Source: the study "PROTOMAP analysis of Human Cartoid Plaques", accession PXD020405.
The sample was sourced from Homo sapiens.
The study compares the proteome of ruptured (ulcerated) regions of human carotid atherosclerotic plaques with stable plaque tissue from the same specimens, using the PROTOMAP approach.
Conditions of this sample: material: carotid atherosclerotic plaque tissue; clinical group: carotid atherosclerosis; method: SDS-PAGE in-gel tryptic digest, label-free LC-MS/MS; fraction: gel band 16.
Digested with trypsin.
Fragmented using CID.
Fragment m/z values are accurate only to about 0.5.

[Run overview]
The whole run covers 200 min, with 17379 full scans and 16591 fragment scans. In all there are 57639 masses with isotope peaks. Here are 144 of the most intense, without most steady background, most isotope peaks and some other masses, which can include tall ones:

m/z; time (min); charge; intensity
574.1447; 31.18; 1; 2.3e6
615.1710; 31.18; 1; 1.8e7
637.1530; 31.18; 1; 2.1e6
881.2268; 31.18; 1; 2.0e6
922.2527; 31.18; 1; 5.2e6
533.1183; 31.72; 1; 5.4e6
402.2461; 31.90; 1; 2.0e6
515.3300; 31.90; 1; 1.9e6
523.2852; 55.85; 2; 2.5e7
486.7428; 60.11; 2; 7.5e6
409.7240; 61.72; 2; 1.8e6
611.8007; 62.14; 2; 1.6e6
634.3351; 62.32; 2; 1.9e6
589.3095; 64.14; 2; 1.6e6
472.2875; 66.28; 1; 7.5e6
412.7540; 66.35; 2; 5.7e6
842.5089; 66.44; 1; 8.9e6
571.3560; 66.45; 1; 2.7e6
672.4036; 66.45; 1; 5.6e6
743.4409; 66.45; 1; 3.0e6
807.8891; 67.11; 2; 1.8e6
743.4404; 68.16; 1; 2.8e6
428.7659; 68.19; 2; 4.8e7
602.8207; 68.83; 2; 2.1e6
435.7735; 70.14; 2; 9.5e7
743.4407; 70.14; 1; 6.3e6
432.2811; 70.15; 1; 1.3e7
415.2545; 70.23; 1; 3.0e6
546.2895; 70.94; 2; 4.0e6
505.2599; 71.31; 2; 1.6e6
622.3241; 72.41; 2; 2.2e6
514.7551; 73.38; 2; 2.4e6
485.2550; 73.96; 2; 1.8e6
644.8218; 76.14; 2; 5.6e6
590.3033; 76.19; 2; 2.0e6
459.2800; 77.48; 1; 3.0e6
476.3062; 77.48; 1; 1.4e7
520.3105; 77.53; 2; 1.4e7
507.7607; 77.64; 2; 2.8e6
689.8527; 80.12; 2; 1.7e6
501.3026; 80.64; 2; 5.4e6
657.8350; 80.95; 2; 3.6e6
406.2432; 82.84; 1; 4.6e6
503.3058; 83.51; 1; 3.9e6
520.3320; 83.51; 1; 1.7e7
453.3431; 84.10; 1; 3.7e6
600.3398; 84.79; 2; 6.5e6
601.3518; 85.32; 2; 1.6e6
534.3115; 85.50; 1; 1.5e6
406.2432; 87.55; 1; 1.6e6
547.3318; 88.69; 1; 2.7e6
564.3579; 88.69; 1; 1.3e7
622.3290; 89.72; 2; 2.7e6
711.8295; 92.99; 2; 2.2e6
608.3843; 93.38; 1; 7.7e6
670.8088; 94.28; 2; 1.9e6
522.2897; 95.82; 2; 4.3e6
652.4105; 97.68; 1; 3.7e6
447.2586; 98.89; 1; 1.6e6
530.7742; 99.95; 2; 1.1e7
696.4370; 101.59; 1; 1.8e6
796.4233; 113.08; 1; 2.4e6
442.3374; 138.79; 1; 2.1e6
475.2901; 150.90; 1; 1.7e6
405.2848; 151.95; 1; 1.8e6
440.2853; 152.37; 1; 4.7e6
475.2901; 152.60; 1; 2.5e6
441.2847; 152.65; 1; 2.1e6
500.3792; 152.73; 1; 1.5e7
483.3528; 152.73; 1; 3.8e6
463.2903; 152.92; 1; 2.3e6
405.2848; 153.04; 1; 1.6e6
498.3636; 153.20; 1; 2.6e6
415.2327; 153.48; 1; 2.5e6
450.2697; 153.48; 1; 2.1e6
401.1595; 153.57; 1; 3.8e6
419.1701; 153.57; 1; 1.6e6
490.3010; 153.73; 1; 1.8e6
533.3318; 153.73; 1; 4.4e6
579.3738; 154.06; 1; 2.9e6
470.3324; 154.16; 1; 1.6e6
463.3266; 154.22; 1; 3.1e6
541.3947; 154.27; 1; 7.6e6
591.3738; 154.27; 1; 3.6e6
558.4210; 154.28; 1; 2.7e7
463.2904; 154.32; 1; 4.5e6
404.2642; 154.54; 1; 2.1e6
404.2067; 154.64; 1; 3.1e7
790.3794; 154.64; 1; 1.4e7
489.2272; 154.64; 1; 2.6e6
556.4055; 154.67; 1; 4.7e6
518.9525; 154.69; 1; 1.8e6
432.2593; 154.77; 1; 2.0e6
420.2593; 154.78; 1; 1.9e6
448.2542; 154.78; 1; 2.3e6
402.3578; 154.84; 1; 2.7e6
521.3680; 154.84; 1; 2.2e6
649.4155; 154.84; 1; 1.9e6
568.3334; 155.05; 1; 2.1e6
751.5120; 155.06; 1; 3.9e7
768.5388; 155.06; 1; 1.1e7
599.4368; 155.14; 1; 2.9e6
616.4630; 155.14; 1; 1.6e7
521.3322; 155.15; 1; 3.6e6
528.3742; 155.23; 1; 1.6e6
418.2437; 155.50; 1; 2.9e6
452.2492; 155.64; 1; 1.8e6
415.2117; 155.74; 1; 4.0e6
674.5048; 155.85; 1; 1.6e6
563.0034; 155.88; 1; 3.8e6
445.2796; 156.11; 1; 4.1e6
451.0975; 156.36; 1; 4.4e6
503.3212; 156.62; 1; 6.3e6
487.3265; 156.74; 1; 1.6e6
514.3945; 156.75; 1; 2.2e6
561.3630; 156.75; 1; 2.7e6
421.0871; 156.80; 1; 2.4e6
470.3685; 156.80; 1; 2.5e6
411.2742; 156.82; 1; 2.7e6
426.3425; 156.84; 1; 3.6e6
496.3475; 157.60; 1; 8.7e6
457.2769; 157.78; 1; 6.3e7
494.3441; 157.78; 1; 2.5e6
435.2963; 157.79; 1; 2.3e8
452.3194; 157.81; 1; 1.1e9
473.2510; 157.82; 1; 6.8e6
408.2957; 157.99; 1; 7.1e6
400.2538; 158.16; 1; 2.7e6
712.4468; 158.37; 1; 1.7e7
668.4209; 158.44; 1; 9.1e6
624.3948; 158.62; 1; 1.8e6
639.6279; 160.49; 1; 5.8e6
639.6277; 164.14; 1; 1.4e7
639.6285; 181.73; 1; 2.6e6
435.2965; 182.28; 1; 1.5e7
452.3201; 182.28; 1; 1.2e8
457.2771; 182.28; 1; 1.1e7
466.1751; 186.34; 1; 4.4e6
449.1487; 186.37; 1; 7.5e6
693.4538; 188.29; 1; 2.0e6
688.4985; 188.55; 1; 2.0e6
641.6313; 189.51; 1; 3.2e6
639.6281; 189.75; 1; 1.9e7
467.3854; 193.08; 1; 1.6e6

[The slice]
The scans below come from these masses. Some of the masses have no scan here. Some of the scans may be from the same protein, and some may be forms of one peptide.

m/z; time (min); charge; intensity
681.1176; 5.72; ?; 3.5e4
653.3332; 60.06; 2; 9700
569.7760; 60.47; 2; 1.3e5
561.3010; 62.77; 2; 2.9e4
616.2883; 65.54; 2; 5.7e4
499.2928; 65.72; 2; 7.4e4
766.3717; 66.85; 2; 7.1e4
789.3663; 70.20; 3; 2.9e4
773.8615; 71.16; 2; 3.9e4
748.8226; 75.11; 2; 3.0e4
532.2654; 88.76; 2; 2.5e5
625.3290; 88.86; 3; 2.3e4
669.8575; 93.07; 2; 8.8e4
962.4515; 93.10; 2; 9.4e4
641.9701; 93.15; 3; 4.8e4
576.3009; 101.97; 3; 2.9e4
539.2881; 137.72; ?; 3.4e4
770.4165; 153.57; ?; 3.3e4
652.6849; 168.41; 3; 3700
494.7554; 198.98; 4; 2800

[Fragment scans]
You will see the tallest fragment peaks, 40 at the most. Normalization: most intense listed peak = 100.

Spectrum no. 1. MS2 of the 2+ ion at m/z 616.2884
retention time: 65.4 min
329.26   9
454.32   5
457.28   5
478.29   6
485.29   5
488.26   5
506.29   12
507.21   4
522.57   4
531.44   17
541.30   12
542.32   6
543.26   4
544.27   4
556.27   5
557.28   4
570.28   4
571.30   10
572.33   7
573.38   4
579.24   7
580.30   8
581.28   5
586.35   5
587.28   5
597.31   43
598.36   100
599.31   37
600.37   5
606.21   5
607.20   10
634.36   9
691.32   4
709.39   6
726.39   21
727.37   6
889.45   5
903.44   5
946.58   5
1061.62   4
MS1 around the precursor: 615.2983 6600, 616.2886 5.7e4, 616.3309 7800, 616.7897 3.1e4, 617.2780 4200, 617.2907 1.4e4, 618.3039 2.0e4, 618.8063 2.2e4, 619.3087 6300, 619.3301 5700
Possible identities:
#1 GLDGYQGPDGPR | near certain, 99%
Source protein: Collagen alpha-2(IV) chain (COL4A2, P08572)
Peak identities:
- 329.26: y3
- 478.29: a5
- 488.26: b5-H2O
- 506.29: b5
- 507.21: b5 M+1
- 531.44: y10^2
- 541.30: y5
- 542.32: y5 M+1
- 580.30: y6-H2O
- 598.36: y6
- 599.31: y6 M+1
- 607.20: prec-H2O^2
- 634.36: b6
- 691.32: b7
- 709.39: y7-NH3
- 726.39: y7
- 727.37: y7 M+1
- 889.45: y8
- 903.44: b9
- 946.58: y9
- 1061.62: y10

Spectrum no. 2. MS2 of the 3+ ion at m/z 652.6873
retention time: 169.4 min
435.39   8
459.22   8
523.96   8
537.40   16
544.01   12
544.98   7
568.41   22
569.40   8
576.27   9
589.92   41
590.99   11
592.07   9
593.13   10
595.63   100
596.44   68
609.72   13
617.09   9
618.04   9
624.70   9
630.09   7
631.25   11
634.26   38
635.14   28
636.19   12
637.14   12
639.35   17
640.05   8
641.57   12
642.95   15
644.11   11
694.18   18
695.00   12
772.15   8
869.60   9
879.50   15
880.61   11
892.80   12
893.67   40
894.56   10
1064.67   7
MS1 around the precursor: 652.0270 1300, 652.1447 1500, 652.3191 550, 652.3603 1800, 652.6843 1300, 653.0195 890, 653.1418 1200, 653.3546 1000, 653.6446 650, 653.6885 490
Possible identities: unknown

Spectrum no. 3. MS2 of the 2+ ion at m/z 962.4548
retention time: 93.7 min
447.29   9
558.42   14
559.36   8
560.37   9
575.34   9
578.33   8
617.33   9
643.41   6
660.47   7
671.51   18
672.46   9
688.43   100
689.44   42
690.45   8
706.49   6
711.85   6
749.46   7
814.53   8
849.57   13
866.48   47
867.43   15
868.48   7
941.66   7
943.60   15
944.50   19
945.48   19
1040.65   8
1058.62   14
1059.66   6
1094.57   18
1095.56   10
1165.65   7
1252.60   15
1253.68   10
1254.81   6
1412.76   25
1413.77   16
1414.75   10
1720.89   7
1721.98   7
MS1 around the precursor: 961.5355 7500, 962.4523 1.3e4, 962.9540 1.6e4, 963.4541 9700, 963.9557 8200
Possible identities:
#1 LLATLC(cam)SAEVC(cam)QC(pam)AEGK | likely, 70%
Source protein: Complement C4-A (C4A, P0C0L4) (or a close relative), if the peptide is right
Peak identities:
- 560.37: y5-H2O
- 578.33: y5
- 672.46: b6
- 688.43: y6-H2O
- 689.44: y6-H2O M+1
- 706.49: y6
- 849.57: y15^2
- 866.48: y7
- 867.43: y7 M+1
- 941.66: b9-H2O
- 1040.65: b10-H2O
- 1058.62: b10
- 1059.66: b10 M+1
- 1094.57: y9
- 1095.56: y9 M+1
- 1165.65: y10
- 1252.60: y11
- 1253.68: y11 M+1
- 1412.76: y12
- 1413.77: y12 M+1
- 1720.89: b15
- 1721.98: b15 M+1

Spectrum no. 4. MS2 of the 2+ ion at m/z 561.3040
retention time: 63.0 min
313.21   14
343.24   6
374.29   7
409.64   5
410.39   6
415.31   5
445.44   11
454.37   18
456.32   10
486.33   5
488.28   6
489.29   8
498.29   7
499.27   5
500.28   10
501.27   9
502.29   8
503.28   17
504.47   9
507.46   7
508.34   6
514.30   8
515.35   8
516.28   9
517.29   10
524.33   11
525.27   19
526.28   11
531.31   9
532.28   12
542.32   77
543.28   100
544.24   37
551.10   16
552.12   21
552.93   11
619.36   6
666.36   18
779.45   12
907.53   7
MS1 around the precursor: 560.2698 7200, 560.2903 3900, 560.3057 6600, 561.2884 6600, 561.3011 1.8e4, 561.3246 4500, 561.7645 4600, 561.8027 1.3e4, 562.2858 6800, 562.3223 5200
Possible identities:
#1 LTQLYEQAR | very likely, 90%
Source protein: Fermitin family homolog 3 (FERMT3, Q86UX7)
Peak identities:
- 343.24: b3
- 374.29: y3
- 454.37: y7^2
- 456.32: b4
- 486.33: y4-NH3
- 503.28: y4
- 619.36: b5
- 666.36: y5
- 779.45: y6
- 907.53: y7

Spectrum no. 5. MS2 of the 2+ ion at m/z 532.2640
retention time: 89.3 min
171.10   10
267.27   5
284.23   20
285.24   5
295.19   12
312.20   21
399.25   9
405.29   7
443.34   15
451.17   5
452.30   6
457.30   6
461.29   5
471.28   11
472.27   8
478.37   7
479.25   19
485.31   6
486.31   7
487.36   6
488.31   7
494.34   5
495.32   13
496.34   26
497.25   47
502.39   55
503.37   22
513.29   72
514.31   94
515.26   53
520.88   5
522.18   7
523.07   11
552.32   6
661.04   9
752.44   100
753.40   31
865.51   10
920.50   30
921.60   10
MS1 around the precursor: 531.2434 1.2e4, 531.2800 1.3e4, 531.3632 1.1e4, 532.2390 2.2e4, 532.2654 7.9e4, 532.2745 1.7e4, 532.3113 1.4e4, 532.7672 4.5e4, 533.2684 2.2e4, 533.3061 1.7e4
Possible identities:
#1 VVLSM(ox)DNNR | very likely, 95%
Source protein: Keratin, type II cytoskeletal 6A (KRT6A, P02538) (or a close relative), a common contaminant
Peak identities:
- 171.10: a2
- 284.23: a3
- 295.19: b3-NH3
- 312.20: b3
- 399.25: b4
- 523.07: prec-H2O^2
- 752.44: y6
- 753.40: y6 M+1
- 865.51: y7

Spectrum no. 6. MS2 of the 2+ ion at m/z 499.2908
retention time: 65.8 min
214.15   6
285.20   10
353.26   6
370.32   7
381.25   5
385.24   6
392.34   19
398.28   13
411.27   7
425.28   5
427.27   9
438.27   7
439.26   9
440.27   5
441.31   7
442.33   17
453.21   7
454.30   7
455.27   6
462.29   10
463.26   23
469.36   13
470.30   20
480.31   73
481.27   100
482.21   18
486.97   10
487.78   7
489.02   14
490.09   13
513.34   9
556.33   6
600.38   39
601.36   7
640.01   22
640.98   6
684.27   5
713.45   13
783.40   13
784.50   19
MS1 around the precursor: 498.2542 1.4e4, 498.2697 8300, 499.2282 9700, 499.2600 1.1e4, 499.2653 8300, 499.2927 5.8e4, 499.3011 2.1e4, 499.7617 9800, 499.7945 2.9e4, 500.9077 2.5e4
Possible identities:
#1 M(ox)KPPRPVR as its M+1 isotope | long shot, 25%
#2 KRLFMFR | long shot, 5%
Source protein: Inter-alpha-trypsin inhibitor heavy chain H4 (ITIH4, Q14624), if the peptide is right
Peak identities, taking the likeliest candidate:
- 353.26: y3-H2O
- 425.28: y7^2
- 453.21: b4-NH3
- 470.30: b4

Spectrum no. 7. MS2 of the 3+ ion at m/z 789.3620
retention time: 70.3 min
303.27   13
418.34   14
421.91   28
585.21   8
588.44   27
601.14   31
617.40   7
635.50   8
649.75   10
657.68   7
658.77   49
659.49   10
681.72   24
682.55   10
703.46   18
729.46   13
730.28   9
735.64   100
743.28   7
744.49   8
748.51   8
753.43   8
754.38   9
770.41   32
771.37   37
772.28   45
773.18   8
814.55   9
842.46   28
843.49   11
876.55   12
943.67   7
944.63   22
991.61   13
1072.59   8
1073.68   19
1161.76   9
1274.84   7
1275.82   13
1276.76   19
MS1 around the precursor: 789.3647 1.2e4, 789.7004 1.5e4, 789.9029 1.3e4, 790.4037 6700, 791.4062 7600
Possible identities: no reliable match

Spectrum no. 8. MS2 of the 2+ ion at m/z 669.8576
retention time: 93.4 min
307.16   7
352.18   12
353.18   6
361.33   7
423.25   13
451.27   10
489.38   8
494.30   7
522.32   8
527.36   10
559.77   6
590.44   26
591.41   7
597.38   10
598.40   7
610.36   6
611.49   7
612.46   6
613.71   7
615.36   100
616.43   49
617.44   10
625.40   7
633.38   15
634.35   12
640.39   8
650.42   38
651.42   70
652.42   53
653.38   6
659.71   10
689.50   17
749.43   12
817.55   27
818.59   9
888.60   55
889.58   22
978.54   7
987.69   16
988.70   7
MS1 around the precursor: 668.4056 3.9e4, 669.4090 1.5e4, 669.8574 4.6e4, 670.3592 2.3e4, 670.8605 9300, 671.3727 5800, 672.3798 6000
Possible identities:
#1 YGMVAQVTQTLK | near certain, 99%
Source protein: Apolipoprotein B-100 (APOB, P04114)
Peak identities:
- 352.18: b3
- 361.33: y3
- 423.25: a4
- 451.27: b4
- 489.38: y4
- 494.30: a5
- 522.32: b5
- 590.44: y5
- 591.41: y5 M+1
- 633.38: b6-NH3
- 650.42: b6
- 689.50: y6
- 749.43: b7
- 817.55: y7
- 818.59: y7 M+1
- 888.60: y8
- 889.58: y8 M+1
- 978.54: b9
- 987.69: y9
- 988.70: y9 M+1

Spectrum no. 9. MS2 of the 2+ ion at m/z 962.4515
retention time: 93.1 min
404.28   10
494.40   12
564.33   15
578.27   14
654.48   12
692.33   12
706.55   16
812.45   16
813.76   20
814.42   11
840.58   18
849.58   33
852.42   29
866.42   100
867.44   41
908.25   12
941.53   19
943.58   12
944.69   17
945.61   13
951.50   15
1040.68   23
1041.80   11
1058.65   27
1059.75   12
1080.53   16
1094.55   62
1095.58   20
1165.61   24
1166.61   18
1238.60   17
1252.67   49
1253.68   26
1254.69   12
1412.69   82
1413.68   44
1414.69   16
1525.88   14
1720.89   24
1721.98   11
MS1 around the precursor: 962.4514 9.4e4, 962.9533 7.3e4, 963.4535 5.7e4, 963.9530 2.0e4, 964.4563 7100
Possible identities:
#1 LLATLC(cam)SAEVC(cam)QC(cam)AE(me)GK | likely, 70%
#2 LLATLC(cam)SAE(me)VC(cam)QC(cam)AEGK | long shot, 10%
Source protein: Complement C4-A (C4A, P0C0L4) (or a close relative), if the peptide is right
Peak identities, taking the likeliest candidate:
- 494.40: b5-H2O
- 578.27: y5
- 654.48: b6-H2O
- 706.55: y6
- 812.45: b8-H2O
- 840.58: y15-H2O^2
- 849.58: y15^2
- 866.42: y7
- 867.44: y7 M+1
- 941.53: b9-H2O
- 1040.68: b10-H2O
- 1041.80: b10-H2O M+1
- 1058.65: b10
- 1059.75: b10 M+1
- 1094.55: y9
- 1095.58: y9 M+1
- 1165.61: y10
- 1166.61: y10 M+1
- 1252.67: y11
- 1253.68: y11 M+1
- 1412.69: y12
- 1413.68: y12 M+1
- 1525.88: y13
- 1720.89: b15
- 1721.98: b15 M+1

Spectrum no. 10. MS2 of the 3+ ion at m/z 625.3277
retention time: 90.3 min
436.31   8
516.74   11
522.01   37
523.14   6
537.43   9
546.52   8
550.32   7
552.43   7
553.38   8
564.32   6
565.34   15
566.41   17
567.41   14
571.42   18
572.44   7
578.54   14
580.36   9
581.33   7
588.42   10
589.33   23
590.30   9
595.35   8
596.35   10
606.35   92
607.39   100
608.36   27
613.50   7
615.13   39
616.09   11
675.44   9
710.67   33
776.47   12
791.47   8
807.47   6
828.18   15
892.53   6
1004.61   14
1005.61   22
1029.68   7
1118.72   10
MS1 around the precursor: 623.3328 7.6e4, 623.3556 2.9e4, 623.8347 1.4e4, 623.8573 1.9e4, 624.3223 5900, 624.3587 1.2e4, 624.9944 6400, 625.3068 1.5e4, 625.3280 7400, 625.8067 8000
Possible identities: unidentified

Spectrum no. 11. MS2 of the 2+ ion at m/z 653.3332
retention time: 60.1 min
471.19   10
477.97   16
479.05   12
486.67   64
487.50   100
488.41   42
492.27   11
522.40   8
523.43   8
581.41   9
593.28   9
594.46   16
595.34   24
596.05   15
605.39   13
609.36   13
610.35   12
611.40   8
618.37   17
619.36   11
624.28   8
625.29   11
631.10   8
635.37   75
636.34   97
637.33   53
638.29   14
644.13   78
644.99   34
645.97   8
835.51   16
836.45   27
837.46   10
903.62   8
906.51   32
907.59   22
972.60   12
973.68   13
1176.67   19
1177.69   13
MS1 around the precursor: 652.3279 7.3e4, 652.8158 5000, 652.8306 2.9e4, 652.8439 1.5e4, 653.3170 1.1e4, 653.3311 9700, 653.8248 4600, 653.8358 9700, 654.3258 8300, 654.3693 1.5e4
Possible identities:
#1 KGN(deam)VATEISTER | toss-up, 60%
Source protein: Apolipoprotein B-100 (APOB, P04114), if the peptide is right
Peak identities:
- 471.19: b5
- 492.27: y4
- 605.39: y5
- 644.13: prec-H2O^2
- 835.51: y7
- 906.51: y8
- 907.59: y8 M+1

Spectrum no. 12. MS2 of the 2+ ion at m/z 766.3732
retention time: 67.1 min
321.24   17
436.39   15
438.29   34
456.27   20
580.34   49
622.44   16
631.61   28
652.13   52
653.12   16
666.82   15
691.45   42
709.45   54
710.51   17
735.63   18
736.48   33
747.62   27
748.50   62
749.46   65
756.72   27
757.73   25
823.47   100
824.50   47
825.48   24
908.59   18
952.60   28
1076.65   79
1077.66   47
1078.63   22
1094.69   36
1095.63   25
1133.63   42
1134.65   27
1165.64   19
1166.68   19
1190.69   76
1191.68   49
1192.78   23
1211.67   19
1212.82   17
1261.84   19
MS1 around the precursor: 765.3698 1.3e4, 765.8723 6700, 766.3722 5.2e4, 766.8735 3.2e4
Possible identities:
#1 AGAAAGGPGVSGVC(cam)VC(pam)K | likely, 75%
Source protein: Insulin-like growth factor-binding protein 7 (IGFBP7, Q16270), if the peptide is right
Peak identities:
- 321.24: y2
- 438.29: b7-H2O
- 456.27: b7
- 580.34: y4
- 622.44: y13-H2O^2
- 631.61: y13^2
- 666.82: y14^2
- 691.45: b10-H2O
- 709.45: b10
- 710.51: b10 M+1
- 736.48: y6
- 823.47: y7
- 824.50: y7 M+1
- 952.60: b13
- 1076.65: y10
- 1077.66: y10 M+1
- 1094.69: b14-H2O
- 1095.63: b14-H2O M+1
- 1133.63: y11
- 1134.65: y11 M+1
- 1190.69: y12
- 1191.68: y12 M+1
- 1211.67: b15
- 1212.82: b15 M+1
- 1261.84: y13

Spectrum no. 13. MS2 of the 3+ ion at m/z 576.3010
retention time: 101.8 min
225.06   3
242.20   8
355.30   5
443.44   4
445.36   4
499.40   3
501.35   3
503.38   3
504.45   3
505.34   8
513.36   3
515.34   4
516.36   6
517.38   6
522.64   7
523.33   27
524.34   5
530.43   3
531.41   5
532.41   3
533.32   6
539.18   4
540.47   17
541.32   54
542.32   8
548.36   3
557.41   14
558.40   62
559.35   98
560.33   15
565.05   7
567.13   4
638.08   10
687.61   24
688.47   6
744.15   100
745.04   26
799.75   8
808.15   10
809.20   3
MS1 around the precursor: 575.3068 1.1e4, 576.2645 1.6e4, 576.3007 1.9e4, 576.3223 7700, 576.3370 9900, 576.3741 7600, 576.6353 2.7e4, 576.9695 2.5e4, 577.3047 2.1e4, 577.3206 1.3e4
Possible identities:
#1 AGEQRAGSEVISRGGPR | very likely, 90%
Source protein: TRIO and F-actin-binding protein (TRIOBP, Q9H2D6)
Peak identities:
- 799.75: y15^2

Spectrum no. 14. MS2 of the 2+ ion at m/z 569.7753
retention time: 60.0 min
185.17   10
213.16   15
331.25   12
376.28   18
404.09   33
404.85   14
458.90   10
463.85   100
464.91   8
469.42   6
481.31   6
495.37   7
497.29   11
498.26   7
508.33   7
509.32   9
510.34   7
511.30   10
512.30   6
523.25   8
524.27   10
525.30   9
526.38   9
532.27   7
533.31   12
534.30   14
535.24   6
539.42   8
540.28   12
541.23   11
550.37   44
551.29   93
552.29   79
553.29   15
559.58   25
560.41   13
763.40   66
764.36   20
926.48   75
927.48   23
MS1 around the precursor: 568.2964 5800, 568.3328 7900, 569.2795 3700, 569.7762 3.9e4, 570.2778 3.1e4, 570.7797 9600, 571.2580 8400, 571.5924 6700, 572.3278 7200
Possible identities:
#1 LVYPSC(pam)EEK | toss-up, 55%
Source protein: Complement factor H-related protein 2 (CFHR2, P36980), if the peptide is right
Peak identities:
- 185.17: a2
- 213.16: b2
- 376.28: b3
- 463.85: y7^2
- 532.27: a5
- 763.40: y6
- 764.36: y6 M+1
- 926.48: y7
- 927.48: y7 M+1

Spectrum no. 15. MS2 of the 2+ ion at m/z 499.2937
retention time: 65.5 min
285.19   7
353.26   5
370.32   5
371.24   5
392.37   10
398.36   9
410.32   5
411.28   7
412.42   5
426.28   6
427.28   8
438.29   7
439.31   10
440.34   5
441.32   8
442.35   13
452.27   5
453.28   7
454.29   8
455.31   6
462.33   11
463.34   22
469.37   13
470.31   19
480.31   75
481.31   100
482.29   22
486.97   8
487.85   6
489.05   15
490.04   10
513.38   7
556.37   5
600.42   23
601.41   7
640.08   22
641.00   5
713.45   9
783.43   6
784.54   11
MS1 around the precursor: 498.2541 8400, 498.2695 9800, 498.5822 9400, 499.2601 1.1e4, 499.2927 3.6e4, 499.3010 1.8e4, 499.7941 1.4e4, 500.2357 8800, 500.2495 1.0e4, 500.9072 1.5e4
Possible identities:
#1 M(ox)KPPRPVR as its M+1 isotope | long shot, 35%
Source protein: Inter-alpha-trypsin inhibitor heavy chain H4 (ITIH4, Q14624), if the peptide is right
Peak identities:
- 371.24: y3
- 452.27: b4-H2O
- 453.28: b4-NH3
- 470.31: b4

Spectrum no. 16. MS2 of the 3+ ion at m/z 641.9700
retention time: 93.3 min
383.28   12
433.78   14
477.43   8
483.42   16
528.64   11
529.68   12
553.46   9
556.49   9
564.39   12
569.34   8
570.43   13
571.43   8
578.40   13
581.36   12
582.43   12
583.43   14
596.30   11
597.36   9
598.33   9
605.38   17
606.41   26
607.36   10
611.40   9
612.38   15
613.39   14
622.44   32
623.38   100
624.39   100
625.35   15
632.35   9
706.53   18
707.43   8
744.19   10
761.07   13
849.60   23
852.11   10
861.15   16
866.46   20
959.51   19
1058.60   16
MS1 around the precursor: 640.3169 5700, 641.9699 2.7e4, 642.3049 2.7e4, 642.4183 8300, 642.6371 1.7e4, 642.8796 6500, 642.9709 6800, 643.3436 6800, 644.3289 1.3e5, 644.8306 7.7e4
Possible identities:
#1 LLATLC(cam)SAEVC(cam)QC(pam)AEGK | long shot, 35%
Source protein: Complement C4-A (C4A, P0C0L4) (or a close relative), if the peptide is right
Peak identities:
- 433.78: y7^2
- 483.42: y8^2
- 578.40: y5
- 583.43: y10^2
- 706.53: y6
- 707.43: y6 M+1
- 761.07: b13^2
- 849.60: y15^2
- 852.11: b15-H2O^2
- 861.15: b15^2
- 866.46: y7
- 959.51: b9
- 1058.60: b10

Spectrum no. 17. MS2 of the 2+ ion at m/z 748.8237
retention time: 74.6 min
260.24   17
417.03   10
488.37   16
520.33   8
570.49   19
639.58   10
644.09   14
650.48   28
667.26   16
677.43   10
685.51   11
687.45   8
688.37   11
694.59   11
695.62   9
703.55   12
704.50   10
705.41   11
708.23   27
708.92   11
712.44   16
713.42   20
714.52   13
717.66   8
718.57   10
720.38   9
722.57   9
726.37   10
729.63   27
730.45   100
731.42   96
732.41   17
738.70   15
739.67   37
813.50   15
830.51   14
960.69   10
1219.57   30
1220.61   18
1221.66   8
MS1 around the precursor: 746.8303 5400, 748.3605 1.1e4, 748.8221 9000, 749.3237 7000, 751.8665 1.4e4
Possible identities:
#1 QC(cam)TM(ox)FYSTSN(deam)IK | very likely, 85%
Source protein: Complement C5 (C5, P01031)
Peak identities:
- 260.24: y2
- 520.33: b4-NH3
- 650.48: y6
- 667.26: b5-NH3
- 739.67: prec-H2O^2
- 813.50: y7
- 830.51: b6-NH3
- 960.69: y8
- 1219.57: b10-H2O
- 1220.61: b10-H2O M+1

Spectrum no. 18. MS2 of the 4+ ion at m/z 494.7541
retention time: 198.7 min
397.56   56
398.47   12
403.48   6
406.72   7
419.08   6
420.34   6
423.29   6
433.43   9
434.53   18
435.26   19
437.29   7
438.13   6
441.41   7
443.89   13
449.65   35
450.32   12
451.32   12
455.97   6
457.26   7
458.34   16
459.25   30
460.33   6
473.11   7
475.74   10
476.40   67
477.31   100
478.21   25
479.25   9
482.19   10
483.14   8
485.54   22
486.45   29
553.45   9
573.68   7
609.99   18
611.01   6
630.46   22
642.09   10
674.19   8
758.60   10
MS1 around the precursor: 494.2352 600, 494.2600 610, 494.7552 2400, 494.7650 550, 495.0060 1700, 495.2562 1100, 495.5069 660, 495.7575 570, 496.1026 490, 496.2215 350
Possible identities: no reliable match

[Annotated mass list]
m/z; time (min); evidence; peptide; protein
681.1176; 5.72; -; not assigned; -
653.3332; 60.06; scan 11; KGN(deam)VATEISTER (uncertain); APOB, if the peptide is right
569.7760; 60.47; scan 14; LVYPSC(pam)EEK (uncertain); CFHR2, if the peptide is right
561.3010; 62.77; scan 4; LTQLYEQAR; FERMT3
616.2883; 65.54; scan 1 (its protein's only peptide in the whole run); GLDGYQGPDGPR; COL4A2 (rests on one peptide)
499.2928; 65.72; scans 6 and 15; M(ox)KPPRPVR as its M+1 isotope (only a guess); ITIH4, if the peptide is right
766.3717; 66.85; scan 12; AGAAAGGPGVSGVC(cam)VC(pam)K (uncertain); IGFBP7, if the peptide is right
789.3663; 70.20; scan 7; not assigned; -
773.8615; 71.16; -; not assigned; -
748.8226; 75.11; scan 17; QC(cam)TM(ox)FYSTSN(deam)IK; C5
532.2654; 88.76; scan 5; VVLSM(ox)DNNR; KRT6A (or a close relative), a contaminant
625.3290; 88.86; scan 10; not assigned; -
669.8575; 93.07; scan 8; YGMVAQVTQTLK; APOB
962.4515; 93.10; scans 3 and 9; LLATLC(cam)SAEVC(cam)QC(pam)AEGK (uncertain); C4A (or a close relative), if the peptide is right
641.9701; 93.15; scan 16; LLATLC(cam)SAEVC(cam)QC(pam)AEGK (only a guess); C4A (or a close relative), if the peptide is right
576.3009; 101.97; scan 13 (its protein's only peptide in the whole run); AGEQRAGSEVISRGGPR; TRIOBP (rests on one peptide)
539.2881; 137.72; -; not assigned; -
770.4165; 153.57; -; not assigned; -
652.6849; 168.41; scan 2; not assigned; -
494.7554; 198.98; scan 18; not assigned; -